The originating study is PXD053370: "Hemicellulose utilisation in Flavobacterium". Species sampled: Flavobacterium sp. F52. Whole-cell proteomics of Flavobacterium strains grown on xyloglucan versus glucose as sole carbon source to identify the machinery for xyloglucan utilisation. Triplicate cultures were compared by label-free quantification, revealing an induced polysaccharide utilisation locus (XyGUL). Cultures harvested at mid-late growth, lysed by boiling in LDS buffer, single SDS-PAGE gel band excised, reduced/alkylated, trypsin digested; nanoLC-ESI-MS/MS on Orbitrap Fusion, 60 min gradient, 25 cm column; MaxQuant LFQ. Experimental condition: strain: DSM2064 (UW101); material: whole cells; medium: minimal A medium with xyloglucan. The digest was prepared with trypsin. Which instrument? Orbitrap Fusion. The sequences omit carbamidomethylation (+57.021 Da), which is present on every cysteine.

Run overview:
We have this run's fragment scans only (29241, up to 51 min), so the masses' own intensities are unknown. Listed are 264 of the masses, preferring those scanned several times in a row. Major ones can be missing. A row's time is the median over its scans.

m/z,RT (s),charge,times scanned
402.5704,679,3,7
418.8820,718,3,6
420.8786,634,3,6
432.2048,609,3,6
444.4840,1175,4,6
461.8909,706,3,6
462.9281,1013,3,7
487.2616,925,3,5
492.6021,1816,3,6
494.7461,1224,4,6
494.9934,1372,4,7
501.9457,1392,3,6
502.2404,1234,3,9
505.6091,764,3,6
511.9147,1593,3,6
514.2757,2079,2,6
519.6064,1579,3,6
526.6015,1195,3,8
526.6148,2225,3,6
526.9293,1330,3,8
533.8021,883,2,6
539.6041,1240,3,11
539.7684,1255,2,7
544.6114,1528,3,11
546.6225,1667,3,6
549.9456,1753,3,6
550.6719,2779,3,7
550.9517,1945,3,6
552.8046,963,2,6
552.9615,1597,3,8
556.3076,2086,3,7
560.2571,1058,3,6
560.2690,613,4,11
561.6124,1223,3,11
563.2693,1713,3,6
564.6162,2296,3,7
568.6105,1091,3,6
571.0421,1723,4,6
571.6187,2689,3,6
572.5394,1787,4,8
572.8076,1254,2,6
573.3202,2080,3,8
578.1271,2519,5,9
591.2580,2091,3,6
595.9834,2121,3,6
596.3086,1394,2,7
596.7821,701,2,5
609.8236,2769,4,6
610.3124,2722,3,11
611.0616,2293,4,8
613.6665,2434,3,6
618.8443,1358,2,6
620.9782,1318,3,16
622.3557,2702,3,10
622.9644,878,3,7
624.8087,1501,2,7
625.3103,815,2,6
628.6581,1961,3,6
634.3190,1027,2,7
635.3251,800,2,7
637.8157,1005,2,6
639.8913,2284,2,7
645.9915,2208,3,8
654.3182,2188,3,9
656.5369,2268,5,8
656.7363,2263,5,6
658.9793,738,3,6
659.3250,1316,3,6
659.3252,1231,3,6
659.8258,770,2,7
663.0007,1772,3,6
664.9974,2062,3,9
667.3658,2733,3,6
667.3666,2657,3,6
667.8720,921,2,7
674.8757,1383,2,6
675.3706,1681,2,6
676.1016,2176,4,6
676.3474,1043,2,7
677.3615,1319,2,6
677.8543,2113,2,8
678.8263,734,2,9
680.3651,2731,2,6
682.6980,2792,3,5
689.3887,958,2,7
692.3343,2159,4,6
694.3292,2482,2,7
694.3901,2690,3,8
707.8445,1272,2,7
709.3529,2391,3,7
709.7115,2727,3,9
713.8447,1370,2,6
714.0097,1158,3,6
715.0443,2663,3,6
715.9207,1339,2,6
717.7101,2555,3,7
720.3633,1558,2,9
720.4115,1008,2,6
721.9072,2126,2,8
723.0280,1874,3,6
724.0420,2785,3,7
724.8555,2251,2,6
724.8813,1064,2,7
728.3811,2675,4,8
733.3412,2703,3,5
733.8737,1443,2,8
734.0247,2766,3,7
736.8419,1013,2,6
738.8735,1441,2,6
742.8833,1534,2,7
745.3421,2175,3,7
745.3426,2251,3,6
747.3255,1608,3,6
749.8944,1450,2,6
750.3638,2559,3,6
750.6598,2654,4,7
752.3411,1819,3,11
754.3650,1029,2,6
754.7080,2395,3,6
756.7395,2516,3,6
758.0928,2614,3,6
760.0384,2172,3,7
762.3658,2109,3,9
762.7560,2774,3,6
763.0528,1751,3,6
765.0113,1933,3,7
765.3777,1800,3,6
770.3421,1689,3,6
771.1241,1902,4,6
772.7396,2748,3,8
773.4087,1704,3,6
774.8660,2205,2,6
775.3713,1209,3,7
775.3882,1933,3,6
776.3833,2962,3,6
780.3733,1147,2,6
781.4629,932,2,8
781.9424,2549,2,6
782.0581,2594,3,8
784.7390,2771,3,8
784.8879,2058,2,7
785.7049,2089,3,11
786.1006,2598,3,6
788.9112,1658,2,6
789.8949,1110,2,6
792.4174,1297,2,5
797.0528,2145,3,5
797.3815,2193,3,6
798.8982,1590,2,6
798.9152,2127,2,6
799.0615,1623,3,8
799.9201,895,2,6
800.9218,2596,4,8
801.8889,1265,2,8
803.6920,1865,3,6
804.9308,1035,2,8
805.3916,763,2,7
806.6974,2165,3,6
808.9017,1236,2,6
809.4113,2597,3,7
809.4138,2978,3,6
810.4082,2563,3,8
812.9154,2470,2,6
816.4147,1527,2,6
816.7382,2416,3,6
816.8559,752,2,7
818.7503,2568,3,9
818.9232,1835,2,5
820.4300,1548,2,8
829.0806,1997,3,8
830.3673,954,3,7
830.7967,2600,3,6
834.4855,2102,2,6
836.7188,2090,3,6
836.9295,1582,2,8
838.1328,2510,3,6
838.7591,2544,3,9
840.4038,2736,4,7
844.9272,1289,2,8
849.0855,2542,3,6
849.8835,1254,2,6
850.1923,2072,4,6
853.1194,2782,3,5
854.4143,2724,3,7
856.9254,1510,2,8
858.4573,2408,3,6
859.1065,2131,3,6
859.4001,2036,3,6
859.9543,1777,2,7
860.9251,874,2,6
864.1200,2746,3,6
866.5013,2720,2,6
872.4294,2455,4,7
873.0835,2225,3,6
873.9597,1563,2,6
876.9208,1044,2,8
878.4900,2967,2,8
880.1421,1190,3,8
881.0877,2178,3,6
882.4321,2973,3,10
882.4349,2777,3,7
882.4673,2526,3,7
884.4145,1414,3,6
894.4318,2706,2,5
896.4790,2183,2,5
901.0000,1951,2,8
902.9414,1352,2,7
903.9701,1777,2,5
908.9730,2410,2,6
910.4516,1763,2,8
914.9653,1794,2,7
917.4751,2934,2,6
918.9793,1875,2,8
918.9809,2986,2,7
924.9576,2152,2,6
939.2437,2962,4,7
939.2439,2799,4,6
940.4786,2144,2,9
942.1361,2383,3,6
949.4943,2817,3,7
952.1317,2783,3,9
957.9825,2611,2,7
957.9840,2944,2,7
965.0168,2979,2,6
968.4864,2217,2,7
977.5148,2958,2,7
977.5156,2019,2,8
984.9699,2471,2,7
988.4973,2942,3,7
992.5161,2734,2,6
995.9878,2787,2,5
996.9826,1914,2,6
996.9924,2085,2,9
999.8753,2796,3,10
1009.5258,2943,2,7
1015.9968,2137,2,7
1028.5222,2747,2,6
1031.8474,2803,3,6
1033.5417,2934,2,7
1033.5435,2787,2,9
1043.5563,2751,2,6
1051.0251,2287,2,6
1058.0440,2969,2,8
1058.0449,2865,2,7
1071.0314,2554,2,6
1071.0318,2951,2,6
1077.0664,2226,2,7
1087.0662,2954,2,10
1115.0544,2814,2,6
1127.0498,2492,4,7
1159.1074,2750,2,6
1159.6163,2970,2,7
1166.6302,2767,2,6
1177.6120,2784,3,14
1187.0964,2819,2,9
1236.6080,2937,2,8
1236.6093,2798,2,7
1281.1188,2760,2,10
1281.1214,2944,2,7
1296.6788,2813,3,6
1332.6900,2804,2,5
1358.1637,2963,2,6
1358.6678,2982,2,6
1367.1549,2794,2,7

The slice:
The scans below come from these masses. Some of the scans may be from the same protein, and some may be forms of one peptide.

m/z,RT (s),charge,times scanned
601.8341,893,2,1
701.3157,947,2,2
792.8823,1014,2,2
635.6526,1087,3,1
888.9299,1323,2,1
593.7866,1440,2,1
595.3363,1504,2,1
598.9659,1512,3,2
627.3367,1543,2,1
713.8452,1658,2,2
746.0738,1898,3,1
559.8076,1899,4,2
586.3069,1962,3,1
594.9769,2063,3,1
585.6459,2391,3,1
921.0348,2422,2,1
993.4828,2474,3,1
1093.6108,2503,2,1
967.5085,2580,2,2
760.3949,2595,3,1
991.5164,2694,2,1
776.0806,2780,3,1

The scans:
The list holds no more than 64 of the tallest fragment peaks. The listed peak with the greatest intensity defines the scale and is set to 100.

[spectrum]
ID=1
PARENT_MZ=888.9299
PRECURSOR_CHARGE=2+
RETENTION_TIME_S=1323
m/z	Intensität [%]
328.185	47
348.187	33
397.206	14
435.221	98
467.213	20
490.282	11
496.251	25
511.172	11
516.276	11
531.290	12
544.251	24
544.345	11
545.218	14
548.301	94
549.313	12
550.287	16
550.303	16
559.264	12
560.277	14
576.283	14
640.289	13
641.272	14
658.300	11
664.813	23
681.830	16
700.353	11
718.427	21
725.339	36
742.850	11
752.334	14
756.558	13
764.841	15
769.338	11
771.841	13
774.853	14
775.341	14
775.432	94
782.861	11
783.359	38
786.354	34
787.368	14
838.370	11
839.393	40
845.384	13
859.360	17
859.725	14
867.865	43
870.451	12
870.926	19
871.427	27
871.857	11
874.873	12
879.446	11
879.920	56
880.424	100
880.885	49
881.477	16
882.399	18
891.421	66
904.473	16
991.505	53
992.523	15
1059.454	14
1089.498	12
Putative peptide: VLDSENQSEGGILSSNK
Estimated confidence: confident
What each peak is: {"328.185": "b3", "348.187": "y3", "397.206": "b4-H2O", "435.221": "y4", "496.251": "y10^2", "544.251": "b5", "548.301": "y5", "560.277": "y11^2", "640.289": "b6-H2O", "641.272": "b6-NH3", "658.300": "b6", "681.830": "y13^2", "725.339": "y14^2", "769.338": "b7-NH3", "775.432": "y8", "782.861": "y15^2", "786.354": "b7", "839.393": "y16^2", "879.920": "p-H2O^2", "880.424": "p-NH3^2", "904.473": "y9", "991.505": "y10", "1059.454": "b10"}

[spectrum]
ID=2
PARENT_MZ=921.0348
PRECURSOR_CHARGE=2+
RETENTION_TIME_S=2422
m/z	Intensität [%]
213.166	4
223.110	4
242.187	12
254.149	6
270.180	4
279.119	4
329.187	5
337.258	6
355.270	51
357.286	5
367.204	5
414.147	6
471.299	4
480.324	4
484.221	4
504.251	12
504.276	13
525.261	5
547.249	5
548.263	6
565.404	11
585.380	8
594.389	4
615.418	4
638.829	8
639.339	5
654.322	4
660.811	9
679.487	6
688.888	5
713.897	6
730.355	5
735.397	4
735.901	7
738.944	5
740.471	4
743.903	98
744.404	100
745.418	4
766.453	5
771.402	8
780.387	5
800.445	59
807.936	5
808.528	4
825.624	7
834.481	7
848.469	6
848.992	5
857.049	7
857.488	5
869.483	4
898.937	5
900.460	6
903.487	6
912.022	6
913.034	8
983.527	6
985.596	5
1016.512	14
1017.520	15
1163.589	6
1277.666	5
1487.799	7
Putative peptide: LKIPLLFGQDVIHGYK
Estimated confidence: fairly confident
Alternative assignments: IKIPLLFGQDVIHGYK - doubtful
The I/L forms fit the peaks equally well.
What each peak is under the best match: {"242.187": "b2", "337.258": "b3-H2O", "355.270": "b3", "367.204": "y3", "504.251": "y4", "565.404": "b5", "638.829": "y11^2", "735.397": "y13-NH3^2", "735.901": "y13-NH3^2 M+1", "743.903": "y13^2", "744.404": "y13^2 M+1", "766.453": "b14^2", "800.445": "y14^2", "808.528": "b7-NH3", "912.022": "p-H2O^2", "1016.512": "y9", "1017.520": "y9 M+1", "1163.589": "y10"}

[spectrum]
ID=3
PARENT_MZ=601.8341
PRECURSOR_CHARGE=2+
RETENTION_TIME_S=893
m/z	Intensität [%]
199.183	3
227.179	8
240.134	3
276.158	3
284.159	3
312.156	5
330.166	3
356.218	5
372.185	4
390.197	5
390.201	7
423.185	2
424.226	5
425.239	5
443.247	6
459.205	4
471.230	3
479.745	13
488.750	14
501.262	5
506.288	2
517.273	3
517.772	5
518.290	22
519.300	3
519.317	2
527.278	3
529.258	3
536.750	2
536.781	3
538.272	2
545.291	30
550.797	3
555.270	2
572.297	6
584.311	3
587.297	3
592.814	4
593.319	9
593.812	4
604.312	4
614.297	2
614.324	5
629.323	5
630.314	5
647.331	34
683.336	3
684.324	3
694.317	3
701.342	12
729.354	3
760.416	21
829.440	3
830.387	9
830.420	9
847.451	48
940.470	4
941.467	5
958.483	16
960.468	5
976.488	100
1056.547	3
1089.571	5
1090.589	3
Putative peptide: LIESIEKNEK
Estimated confidence: confident
What each peak is: {"199.183": "a2", "276.158": "y2", "312.156": "int IES-H2O", "330.166": "int IES", "356.218": "b3", "372.185": "y3-H2O", "390.197": "y3", "424.226": "y7^2", "425.239": "b4-H2O", "443.247": "b4", "459.205": "int ESIE", "479.745": "y8-H2O^2", "488.750": "y8^2", "501.262": "y4-NH3", "518.290": "y4", "536.781": "y9-NH3^2", "545.291": "y9^2", "593.319": "p-NH3^2", "629.323": "y5-H2O", "630.314": "y5-NH3", "647.331": "y5", "760.416": "y6", "829.440": "y7-H2O", "830.420": "y7-NH3", "847.451": "y7", "958.483": "y8-H2O", "976.488": "y8", "1056.547": "b9", "1089.571": "y9"}

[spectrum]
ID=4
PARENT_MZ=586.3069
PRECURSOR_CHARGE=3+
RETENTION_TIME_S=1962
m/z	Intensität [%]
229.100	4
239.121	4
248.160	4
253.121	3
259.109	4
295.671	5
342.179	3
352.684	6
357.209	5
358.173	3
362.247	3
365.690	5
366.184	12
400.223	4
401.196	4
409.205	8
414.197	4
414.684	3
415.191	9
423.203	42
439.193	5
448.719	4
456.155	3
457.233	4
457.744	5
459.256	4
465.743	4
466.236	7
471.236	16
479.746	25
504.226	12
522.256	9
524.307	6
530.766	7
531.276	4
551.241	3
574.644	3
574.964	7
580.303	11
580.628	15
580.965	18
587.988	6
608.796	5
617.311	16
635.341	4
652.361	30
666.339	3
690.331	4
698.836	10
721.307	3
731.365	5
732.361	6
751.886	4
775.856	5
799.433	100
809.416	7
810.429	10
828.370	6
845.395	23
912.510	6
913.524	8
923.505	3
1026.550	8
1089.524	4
Putative peptide: HTHQLNNIFQYITK
Estimated confidence: confident
What each peak is: {"248.160": "y2", "342.179": "int LNN", "366.184": "b6^2", "400.223": "y6^2", "414.197": "b7-H2O^2", "414.684": "b7-NH3^2", "423.203": "b7^2", "471.236": "b8-NH3^2", "479.746": "b8^2", "504.226": "b4", "524.307": "y4", "580.303": "p-H2O^3", "580.628": "p-NH3^3", "580.965": "p-NH3^3 M+1", "608.796": "b10-NH3^2", "617.311": "b5", "635.341": "y5-NH3", "652.361": "y5", "690.331": "b11-NH3^2", "698.836": "b11^2", "731.365": "b6", "799.433": "y6", "810.429": "y13^2", "828.370": "b7-NH3", "845.395": "b7", "912.510": "y7", "1026.550": "y8"}

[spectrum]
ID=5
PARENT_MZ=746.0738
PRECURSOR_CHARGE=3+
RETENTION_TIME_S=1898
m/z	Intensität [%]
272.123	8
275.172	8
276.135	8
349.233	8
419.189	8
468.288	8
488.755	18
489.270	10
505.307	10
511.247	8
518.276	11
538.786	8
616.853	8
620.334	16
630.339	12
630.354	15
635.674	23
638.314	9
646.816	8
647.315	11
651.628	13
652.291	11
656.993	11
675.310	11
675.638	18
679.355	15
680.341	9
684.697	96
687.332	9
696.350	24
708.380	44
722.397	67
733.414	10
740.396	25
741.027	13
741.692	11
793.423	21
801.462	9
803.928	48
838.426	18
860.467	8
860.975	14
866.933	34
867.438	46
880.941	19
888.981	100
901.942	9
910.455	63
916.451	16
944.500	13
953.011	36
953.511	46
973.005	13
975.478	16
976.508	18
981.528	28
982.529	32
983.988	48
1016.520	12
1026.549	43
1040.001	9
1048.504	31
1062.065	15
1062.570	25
Putative peptide: IAFQGLYPNKKPQLTFDQK
Estimated confidence: confident
What each peak is: {"275.172": "y2", "468.288": "int PNKK", "488.755": "y8^2", "616.853": "y10^2", "630.354": "b6", "635.674": "y16^3", "638.314": "y5", "684.697": "y17^3", "708.380": "y18^3", "722.397": "y12^2", "740.396": "p-NH3^3", "793.423": "b7", "803.928": "y13^2", "860.467": "y14^2", "860.975": "y14^2 M+1", "888.981": "y15^2", "944.500": "y16-NH3^2", "953.011": "y16^2", "953.511": "y16^2 M+1", "973.005": "b17-NH3^2", "976.508": "y8", "981.528": "b17^2", "1026.549": "y17^2", "1062.065": "y18^2", "1062.570": "y18^2 M+1"}

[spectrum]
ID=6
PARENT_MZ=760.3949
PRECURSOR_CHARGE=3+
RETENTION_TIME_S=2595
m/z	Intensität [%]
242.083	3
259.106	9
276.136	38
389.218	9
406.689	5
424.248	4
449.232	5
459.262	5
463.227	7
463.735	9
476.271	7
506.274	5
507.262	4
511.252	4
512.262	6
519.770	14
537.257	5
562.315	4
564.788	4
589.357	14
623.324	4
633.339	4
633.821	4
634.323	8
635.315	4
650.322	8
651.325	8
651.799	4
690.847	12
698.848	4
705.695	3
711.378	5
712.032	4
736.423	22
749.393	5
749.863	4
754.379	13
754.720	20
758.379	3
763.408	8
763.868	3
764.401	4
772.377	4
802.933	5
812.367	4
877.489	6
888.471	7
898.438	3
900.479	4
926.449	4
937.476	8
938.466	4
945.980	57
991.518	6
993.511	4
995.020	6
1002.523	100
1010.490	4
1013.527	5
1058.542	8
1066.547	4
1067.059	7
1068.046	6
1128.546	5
Putative peptide: FQIN[Deamidated]GNHLILDNYFLTDIK
Estimated confidence: confident
What each peak is: {"259.106": "b2-NH3", "276.136": "b2", "389.218": "b3", "406.689": "b7^2", "463.227": "b8^2", "476.271": "y4", "507.262": "y8^2", "511.252": "b9-NH3^2", "519.770": "b9^2", "564.788": "y9^2", "589.357": "y5", "633.821": "b11^2", "690.847": "b12^2", "736.423": "y6", "754.379": "p-H2O^3", "754.720": "p-NH3^3", "763.868": "b13-NH3^2", "772.377": "b13^2", "802.933": "y13^2", "812.367": "b7", "888.471": "y15^2", "937.476": "y16-NH3^2", "945.980": "y16^2", "993.511": "y17-H2O^2", "1002.523": "y17^2", "1010.490": "b17^2", "1013.527": "y8", "1066.547": "y18^2", "1128.546": "y9"}

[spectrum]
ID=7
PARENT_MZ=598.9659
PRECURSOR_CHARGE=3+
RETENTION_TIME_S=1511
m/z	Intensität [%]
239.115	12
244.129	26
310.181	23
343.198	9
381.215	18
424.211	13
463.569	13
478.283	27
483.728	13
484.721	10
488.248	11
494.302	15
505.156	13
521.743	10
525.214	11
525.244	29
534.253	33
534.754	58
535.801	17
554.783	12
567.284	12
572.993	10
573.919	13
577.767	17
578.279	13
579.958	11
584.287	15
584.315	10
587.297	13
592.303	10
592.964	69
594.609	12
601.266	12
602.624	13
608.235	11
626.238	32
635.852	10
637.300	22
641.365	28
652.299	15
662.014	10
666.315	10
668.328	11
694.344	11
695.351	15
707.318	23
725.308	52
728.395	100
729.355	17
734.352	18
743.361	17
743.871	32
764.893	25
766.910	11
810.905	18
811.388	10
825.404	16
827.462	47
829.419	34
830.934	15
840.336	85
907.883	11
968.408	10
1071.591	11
Putative peptide: HEEETVDKVSFIAYK
Estimated confidence: confident
What each peak is: {"239.115": "a2", "244.129": "int DK", "310.181": "y2", "343.198": "int VDK", "381.215": "y3", "478.283": "y8^2", "484.721": "b8^2", "494.302": "y4", "525.244": "b9-H2O^2", "534.253": "b9^2", "535.801": "y9^2", "577.767": "b10^2", "592.964": "p-H2O^3", "608.235": "b5-H2O", "626.238": "b5", "635.852": "y11^2", "641.365": "y5", "725.308": "b6", "728.395": "y6", "734.352": "b13-H2O^2", "743.361": "b13^2", "764.893": "y13^2", "827.462": "y7", "829.419": "y14^2", "840.336": "b7"}

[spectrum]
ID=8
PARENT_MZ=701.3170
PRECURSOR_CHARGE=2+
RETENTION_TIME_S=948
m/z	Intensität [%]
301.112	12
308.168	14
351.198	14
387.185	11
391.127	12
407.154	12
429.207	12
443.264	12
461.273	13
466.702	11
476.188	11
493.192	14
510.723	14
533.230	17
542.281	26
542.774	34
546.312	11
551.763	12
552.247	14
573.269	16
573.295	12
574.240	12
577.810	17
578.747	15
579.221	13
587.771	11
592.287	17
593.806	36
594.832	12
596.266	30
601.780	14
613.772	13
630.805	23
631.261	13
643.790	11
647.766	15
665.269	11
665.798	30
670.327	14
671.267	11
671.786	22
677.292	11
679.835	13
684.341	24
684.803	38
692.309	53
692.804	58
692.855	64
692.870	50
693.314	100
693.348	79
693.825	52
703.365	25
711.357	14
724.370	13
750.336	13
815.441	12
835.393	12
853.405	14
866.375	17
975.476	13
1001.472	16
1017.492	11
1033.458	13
Putative peptide: ANDTFEKEYER
Estimated confidence: confident
What each peak is: {"301.112": "b3", "596.266": "y4", "665.798": "y10^2", "692.309": "p-H2O^2", "692.804": "p-NH3^2", "835.393": "y6-H2O", "853.405": "y6"}

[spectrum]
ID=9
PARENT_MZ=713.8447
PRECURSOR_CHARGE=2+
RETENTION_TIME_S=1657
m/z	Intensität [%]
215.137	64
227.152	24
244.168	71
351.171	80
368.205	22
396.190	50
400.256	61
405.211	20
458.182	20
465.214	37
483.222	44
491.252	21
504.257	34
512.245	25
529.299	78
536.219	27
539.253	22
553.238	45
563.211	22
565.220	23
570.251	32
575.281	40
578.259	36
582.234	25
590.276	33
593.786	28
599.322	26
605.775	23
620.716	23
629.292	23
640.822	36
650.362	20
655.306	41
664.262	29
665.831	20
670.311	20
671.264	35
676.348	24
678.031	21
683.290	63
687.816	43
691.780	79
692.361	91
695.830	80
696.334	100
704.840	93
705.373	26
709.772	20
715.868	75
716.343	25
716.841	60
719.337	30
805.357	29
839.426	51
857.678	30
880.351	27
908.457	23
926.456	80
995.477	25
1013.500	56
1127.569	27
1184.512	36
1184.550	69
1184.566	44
Putative peptide: ELGNSSFYEGVPK
Estimated confidence: confident
What each peak is: {"215.137": "a2", "244.168": "y2", "396.190": "b4-H2O", "400.256": "y4", "483.222": "b5-H2O", "529.299": "y5", "570.251": "b6-H2O", "640.822": "y12-NH3^2", "692.361": "y6", "704.840": "p-H2O^2", "839.426": "y7", "908.457": "y8-H2O", "926.456": "y8", "995.477": "y9-H2O", "1013.500": "y9", "1184.566": "y11"}

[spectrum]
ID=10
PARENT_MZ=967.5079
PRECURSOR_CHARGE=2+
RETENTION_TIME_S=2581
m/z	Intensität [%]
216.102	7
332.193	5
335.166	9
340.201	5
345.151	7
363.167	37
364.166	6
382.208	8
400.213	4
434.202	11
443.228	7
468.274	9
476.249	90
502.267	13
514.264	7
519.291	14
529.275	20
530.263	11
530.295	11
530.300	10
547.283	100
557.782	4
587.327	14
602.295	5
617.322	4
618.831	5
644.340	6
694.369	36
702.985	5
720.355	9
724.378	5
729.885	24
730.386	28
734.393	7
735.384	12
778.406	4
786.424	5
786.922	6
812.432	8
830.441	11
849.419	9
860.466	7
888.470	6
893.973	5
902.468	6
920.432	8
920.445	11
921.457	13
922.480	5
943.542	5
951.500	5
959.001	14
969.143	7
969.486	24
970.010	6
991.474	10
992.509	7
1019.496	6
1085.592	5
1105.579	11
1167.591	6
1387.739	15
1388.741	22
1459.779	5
Putative peptide: NTFIAPSVLAADFGNLQR
Estimated confidence: confident
What each peak is: {"216.102": "b2", "335.166": "a3", "345.151": "b3-H2O", "363.167": "b3", "476.249": "b4", "519.291": "a5", "529.275": "b5-H2O", "530.263": "b5-NH3", "530.300": "y4", "547.283": "b5", "587.327": "y5", "644.340": "b6", "694.369": "y13^2", "729.885": "y14^2", "730.386": "y14^2 M+1", "734.393": "y6", "786.424": "y15^2", "786.922": "y15^2 M+1", "812.432": "b8-H2O", "830.441": "b8", "849.419": "y7", "920.445": "y8", "943.542": "b9", "959.001": "p-NH3^2", "1085.592": "b11", "1387.739": "y13", "1388.741": "y13 M+1"}

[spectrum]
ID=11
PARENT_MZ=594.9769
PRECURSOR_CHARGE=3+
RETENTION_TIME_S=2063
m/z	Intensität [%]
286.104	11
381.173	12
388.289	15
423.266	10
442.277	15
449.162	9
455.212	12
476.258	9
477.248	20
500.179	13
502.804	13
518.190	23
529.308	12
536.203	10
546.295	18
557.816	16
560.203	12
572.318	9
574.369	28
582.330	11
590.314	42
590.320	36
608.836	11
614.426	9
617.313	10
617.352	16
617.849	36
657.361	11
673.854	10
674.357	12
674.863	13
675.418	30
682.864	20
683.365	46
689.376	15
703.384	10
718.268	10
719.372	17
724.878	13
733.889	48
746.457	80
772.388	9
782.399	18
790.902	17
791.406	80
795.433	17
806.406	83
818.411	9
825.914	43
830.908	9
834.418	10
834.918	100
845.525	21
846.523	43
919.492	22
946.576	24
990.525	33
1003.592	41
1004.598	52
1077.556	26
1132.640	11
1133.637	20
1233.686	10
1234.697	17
Putative peptide: unassigned
A peptide near this m/z would explain some peaks: LSDTMTEGTVATWLKK [z=3] - y3 388.289, y4 574.369, y5 675.418, y6 746.457, y7 845.525, y8 946.576, y9 1003.592, y10 1132.640, y11 1233.686

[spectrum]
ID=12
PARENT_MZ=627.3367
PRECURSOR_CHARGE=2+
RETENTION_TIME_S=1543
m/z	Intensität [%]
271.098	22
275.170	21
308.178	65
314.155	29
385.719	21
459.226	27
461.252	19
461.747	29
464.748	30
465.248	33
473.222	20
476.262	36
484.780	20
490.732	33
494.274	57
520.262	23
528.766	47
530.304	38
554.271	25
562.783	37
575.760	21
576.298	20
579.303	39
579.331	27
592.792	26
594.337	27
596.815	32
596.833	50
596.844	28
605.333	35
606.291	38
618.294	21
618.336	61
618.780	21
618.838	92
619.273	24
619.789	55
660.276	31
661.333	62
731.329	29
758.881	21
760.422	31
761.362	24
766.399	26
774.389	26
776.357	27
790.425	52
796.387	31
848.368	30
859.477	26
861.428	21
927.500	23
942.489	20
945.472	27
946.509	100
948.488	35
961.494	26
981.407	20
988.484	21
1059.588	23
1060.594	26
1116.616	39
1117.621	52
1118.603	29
Putative peptide: HGLSVVMNQLR
Estimated confidence: fairly confident
What each peak is: {"464.748": "y8-H2O^2", "465.248": "y8-NH3^2", "476.262": "b5-H2O", "494.274": "b5", "530.304": "y4", "618.336": "p-H2O^2", "618.838": "p-NH3^2", "661.333": "y5", "760.422": "y6", "859.477": "y7", "946.509": "y8", "948.488": "b9-H2O", "1059.588": "y9", "1060.594": "y9 M+1", "1116.616": "y10", "1117.621": "y10 M+1"}

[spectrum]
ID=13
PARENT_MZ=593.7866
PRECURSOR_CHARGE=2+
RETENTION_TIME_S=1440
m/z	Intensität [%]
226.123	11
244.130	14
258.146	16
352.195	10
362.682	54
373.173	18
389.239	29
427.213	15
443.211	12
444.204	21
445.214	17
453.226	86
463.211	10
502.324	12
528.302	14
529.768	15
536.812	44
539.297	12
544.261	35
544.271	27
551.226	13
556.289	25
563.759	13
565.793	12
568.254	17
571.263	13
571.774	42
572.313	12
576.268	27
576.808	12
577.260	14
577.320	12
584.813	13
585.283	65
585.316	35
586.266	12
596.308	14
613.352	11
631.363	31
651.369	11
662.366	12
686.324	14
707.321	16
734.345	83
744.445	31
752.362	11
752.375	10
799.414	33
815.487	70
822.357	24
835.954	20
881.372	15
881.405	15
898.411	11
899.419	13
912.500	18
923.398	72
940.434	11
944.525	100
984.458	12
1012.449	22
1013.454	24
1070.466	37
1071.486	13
Putative peptide: VFTDRDFMR
Estimated confidence: confident
What each peak is: {"362.682": "y5^2", "445.214": "b4-H2O", "453.226": "y3", "463.211": "b4", "544.261": "y8^2", "551.226": "y4-NH3", "568.254": "y4", "585.283": "p-NH3^2", "707.321": "y5-NH3", "734.345": "b6", "822.357": "y6-NH3", "881.405": "b7", "923.398": "y7-NH3", "940.434": "y7", "984.458": "a8", "1012.449": "b8", "1013.454": "b8 M+1", "1070.466": "y8-NH3"}

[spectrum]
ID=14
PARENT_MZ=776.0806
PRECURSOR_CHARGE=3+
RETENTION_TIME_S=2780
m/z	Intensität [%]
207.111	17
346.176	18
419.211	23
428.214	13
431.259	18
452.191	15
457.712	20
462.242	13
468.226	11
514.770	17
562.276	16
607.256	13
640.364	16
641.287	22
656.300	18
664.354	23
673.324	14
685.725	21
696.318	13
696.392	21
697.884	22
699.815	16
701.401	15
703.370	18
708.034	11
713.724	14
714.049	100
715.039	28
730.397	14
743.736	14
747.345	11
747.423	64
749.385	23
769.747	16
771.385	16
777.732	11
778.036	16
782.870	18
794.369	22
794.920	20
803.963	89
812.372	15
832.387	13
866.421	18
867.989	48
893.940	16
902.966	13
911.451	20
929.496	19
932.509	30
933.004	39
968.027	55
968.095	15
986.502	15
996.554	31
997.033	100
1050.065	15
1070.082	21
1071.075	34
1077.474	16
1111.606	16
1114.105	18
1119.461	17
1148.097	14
Putative peptide: VSFGAEQIVDNAHEIIQTLIK via the M+1 peak
Estimated confidence: doubtful
What each peak is: {"452.191": "int NAHE", "462.242": "b5", "640.364": "y11^2", "697.884": "y12^2", "713.724": "y19^3", "747.423": "y13^2", "769.747": "p-H2O^3", "803.963": "y14^2", "867.989": "y15^2", "932.509": "y16^2", "933.004": "y16^2 M+1", "968.027": "y17^2", "996.554": "y18^2", "1070.082": "y19^2"}

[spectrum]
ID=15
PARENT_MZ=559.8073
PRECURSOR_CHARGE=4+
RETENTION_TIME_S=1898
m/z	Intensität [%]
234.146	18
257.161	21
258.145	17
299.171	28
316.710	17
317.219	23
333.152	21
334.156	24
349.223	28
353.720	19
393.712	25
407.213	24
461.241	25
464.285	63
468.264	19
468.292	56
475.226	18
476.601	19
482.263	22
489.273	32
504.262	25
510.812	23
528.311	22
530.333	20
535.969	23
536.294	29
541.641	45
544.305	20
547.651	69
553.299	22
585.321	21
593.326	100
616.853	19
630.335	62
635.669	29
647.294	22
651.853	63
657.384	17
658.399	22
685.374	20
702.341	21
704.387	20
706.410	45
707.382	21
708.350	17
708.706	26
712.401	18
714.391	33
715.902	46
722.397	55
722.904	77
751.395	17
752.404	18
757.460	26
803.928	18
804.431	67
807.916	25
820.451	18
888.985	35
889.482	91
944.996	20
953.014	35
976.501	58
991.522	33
The same neutral mass as scan 5, at another charge and at about the same time. The peaks in common include that scan's y8, y10^2, y12^2, y13^2, y15^2, y16^2 and y16^3.
Putative peptide: IAFQGLYPNKKPQLTFDQK
Estimated confidence: fairly confident
What each peak is: {"257.161": "y2-H2O", "258.145": "y2-NH3", "536.294": "y13^3", "616.853": "y10^2", "635.669": "y16^3", "722.397": "y12^2", "722.904": "y12^2 M+1", "751.395": "y6", "803.928": "y13^2", "888.985": "y15^2", "953.014": "y16^2", "976.501": "y8"}

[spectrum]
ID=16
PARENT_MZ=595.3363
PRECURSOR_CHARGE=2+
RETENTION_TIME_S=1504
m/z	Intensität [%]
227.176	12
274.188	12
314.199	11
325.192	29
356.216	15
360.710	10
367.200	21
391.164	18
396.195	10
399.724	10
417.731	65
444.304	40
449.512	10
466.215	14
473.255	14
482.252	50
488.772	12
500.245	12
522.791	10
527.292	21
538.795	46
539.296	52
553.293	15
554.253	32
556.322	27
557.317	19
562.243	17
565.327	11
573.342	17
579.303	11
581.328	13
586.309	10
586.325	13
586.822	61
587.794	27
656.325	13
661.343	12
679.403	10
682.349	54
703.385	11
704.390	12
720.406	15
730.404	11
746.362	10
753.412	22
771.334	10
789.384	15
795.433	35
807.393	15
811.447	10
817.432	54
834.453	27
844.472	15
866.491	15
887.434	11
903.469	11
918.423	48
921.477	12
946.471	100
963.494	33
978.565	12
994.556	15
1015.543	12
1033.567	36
Putative peptide: LIENFEIRR
Estimated confidence: confident
What each peak is: {"227.176": "b2", "356.216": "b3", "360.710": "y5^2", "417.731": "y6^2", "444.304": "y3", "482.252": "y7^2", "538.795": "y8^2", "539.296": "y8^2 M+1", "556.322": "y4-NH3", "573.342": "y4", "586.325": "p-H2O^2", "586.822": "p-NH3^2", "703.385": "y5-NH3", "720.406": "y5", "746.362": "b6", "817.432": "y6-NH3", "834.453": "y6", "946.471": "y7-NH3", "963.494": "y7", "1015.543": "b8"}

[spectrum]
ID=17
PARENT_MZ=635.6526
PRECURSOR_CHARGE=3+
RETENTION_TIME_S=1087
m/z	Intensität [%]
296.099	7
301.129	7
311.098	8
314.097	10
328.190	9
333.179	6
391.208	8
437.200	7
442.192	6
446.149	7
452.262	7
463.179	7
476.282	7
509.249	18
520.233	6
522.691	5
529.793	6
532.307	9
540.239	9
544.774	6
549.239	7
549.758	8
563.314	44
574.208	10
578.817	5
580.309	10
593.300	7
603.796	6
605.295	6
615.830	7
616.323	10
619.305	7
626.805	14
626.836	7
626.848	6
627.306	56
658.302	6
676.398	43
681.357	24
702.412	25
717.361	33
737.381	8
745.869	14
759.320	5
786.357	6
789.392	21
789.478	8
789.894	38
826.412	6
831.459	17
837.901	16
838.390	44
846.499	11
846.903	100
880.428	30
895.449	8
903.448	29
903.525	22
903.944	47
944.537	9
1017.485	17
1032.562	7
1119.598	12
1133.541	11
Relative to scan 1, the neutral mass is about 128.09 Da heavier. The peaks in common include that scan's b3, b6 and b7. Shifted by that mass: that scan's y3 to 476.282 (y4 here), y4 to 563.314 (y5 here), y5 to 676.398 (y6 here), y8 to 903.525 (y9 here), y9 to 1032.562 (y10 here).
Putative peptide: VLDSENQSEGGILSSNKK
Estimated confidence: confident
What each peak is: {"328.190": "b3", "446.149": "int DSEN", "452.262": "y9^2", "476.282": "y4", "563.314": "y5", "658.302": "b6", "676.398": "y6", "681.357": "y13^2", "745.869": "y14^2", "786.357": "b7", "789.392": "y15^2", "789.478": "y7", "789.894": "y15^2 M+1", "837.901": "y16-H2O^2", "838.390": "y16-NH3^2", "846.499": "y8", "846.903": "y16^2", "903.448": "y17^2", "903.525": "y9", "903.944": "y17^2 M+1", "1032.562": "y10", "1119.598": "y11"}

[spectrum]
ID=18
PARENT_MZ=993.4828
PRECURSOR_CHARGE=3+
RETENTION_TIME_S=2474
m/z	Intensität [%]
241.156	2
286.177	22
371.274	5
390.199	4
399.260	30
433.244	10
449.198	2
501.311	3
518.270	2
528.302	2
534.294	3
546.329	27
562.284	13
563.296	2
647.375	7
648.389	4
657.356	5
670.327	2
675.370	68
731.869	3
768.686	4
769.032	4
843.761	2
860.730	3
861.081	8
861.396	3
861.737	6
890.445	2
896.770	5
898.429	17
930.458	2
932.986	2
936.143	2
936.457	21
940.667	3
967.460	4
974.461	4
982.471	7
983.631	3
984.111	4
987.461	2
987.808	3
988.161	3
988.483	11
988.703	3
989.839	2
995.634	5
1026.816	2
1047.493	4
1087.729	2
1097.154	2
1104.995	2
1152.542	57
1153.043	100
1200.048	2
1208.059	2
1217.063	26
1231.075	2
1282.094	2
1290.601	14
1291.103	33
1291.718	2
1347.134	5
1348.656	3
Putative peptide: TAIIFEPNEPSEEALHITYNELYER
Estimated confidence: fairly confident
What each peak is: {"286.177": "b3", "390.199": "int IFE", "399.260": "b4", "546.329": "b5", "647.375": "a6", "657.356": "b6-H2O", "675.370": "b6", "898.429": "y22^3", "982.471": "y16^2", "987.808": "p-NH3^3", "988.483": "b18-NH3^2", "1152.542": "y19^2", "1153.043": "y19^2 M+1", "1208.059": "y20-H2O^2", "1217.063": "y20^2", "1282.094": "y21-NH3^2", "1290.601": "y21^2", "1291.103": "y21^2 M+1", "1347.134": "y22^2"}

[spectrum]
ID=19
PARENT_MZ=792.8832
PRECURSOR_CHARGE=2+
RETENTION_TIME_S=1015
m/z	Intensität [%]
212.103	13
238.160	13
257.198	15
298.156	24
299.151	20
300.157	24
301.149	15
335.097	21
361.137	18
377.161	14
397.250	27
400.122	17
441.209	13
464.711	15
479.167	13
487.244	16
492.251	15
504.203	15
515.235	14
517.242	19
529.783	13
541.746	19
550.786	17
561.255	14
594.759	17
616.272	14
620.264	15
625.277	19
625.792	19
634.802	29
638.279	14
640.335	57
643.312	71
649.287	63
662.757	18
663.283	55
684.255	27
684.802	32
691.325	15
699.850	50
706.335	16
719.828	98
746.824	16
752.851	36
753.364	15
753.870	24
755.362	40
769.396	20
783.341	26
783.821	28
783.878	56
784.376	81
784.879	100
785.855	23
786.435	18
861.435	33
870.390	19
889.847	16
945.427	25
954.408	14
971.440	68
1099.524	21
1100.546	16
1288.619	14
Putative peptide: GEIWKTDDENHIK
Estimated confidence: confident
What each peak is: {"300.157": "b3", "397.250": "y3", "464.711": "b8-NH3^2", "541.746": "y9-NH3^2", "594.759": "b10^2", "634.802": "y10-NH3^2", "640.335": "y5", "643.312": "y10^2", "663.283": "b11^2", "691.325": "y11-NH3^2", "699.850": "y11^2", "719.828": "b12^2", "755.362": "y6", "783.878": "p-H2O^2", "784.376": "p-NH3^2", "784.879": "p-NH3^2 M+1", "870.390": "y7", "945.427": "b8", "954.408": "y8-NH3", "971.440": "y8", "1099.524": "y9"}

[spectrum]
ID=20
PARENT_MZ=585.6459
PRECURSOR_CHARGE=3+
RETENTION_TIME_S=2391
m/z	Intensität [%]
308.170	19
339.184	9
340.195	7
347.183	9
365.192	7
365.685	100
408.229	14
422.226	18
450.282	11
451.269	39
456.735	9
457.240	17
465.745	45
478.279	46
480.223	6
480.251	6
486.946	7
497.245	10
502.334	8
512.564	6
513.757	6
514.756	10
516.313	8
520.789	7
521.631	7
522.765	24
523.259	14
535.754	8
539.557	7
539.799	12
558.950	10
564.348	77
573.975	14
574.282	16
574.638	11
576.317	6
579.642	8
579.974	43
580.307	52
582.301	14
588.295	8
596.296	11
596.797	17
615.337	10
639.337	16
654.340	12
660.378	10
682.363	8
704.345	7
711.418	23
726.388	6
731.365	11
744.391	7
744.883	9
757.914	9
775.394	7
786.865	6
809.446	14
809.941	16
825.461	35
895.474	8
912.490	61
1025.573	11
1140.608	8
Putative peptide: HLNIHDLSNFIIYR
Estimated confidence: confident
What each peak is: {"308.170": "b5^2", "347.183": "b3-H2O", "365.192": "b3", "365.685": "b6^2", "422.226": "b7^2", "450.282": "a4", "451.269": "y3", "456.735": "b8-H2O^2", "465.745": "b8^2", "478.279": "b4", "480.223": "int NIHD", "513.757": "b9-H2O^2", "522.765": "b9^2", "564.348": "y4", "579.642": "p-H2O^3", "579.974": "p-NH3^3", "580.307": "p-NH3^3 M+1", "596.296": "b10^2", "615.337": "b5", "639.337": "y10^2", "711.418": "y5", "744.391": "y12-NH3^2", "809.446": "y13^2", "809.941": "y13^2 M+1", "825.461": "y6", "895.474": "y7-NH3", "912.490": "y7", "1025.573": "y8", "1140.608": "y9"}

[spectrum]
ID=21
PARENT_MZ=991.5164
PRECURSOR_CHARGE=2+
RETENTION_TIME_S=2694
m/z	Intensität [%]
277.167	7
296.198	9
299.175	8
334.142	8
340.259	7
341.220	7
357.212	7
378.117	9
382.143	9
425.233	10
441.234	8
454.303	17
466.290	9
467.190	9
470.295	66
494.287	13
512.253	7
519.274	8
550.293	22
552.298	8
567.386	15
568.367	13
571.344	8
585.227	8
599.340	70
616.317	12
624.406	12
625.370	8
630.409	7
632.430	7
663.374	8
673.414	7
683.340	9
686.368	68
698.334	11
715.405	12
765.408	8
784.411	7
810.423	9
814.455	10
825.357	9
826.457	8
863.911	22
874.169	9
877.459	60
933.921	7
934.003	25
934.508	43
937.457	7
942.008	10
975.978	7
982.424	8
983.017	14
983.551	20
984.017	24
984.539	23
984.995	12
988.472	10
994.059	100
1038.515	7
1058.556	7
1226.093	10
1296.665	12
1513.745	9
Putative peptide: DIKLESPEMLYLFLDR
Estimated confidence: confident
What each peak is: {"357.212": "b3", "470.295": "b4", "550.293": "y4", "571.344": "a5", "599.340": "b5", "663.374": "y5", "683.340": "y11-H2O^2", "686.368": "b6", "765.408": "b7-H2O", "826.457": "y6", "877.459": "y14^2", "934.003": "y15^2", "934.508": "y15^2 M+1", "983.017": "p-NH3^2", "1296.665": "y10"}
Likely co-fragmented peptide: LLNLIGNTPLMETVNLVK [z=2] - b3 341.220, b4 454.303, b5 567.386, b6 624.406

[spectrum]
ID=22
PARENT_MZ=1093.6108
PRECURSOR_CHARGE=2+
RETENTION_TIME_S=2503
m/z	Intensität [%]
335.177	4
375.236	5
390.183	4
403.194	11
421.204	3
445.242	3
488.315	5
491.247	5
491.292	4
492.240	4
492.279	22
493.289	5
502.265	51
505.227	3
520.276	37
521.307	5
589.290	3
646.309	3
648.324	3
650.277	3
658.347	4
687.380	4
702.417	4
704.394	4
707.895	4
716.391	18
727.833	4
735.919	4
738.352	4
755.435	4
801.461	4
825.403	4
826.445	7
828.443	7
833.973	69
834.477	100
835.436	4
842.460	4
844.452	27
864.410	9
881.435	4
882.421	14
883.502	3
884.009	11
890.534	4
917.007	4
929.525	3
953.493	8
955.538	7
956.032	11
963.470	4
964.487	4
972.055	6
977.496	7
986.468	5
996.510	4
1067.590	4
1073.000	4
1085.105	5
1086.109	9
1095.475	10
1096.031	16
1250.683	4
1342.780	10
Putative peptide: YLGSVPVGAPIQNTSTLLSLR
Estimated confidence: fairly confident
What each peak is: {"375.236": "y3", "403.194": "b4-H2O", "421.204": "b4", "488.315": "y4", "492.279": "a5", "502.265": "b5-H2O", "520.276": "b5", "716.391": "b7", "735.919": "y14^2", "826.445": "b9-H2O", "833.973": "y16^2", "834.477": "y16^2 M+1", "844.452": "b9", "883.502": "y17^2", "890.534": "y8", "955.538": "y19^2", "956.032": "y19^2 M+1", "1085.105": "p-NH3^2", "1342.780": "y12"}

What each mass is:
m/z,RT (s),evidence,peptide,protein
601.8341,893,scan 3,LIESIEKNEK,-
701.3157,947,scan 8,ANDTFEKEYER,-
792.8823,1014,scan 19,GEIWKTDDENHIK,-
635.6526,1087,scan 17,VLDSENQSEGGILSSNKK,DUF3857 domain-containing protein (A0ABY0L5H8)
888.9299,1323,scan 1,VLDSENQSEGGILSSNK,DUF3857 domain-containing protein (A0ABY0L5H8)
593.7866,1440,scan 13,VFTDRDFMR,DUF3857 domain-containing protein (A0ABY0L5H8)
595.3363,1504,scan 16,LIENFEIRR,-
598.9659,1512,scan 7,HEEETVDKVSFIAYK,-
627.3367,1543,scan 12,HGLSVVMNQLR,-
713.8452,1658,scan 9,ELGNSSFYEGVPK,-
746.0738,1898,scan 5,IAFQGLYPNKKPQLTFDQK,-
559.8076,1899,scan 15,IAFQGLYPNKKPQLTFDQK,-
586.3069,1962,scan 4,HTHQLNNIFQYITK,-
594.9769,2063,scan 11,not assigned,-
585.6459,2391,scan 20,HLNIHDLSNFIIYR,-
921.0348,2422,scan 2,LKIPLLFGQDVIHGYK,Periplasmic beta-glucosidase (A0A444VU58)
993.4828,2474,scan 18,TAIIFEPNEPSEEALHITYNELYER,-
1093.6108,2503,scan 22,YLGSVPVGAPIQNTSTLLSLR,-
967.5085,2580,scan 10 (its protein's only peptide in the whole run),NTFIAPSVLAADFGNLQR,rpe (rests on one peptide)
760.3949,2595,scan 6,FQIN[Deamidated]GNHLILDNYFLTDIK,-
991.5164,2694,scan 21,DIKLESPEMLYLFLDR,-
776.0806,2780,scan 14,VSFGAEQIVDNAHEIIQTLIK via the M+1 peak (only a guess),-

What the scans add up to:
- Scans 1, 13 and 17: 3 peptides of DUF3857 domain-containing protein (SAMN02927916_0352, A0ABY0L5H8, Flavobacterium anhuiense). These scans cover residues 118-135 and 158-166 of its 673 residues.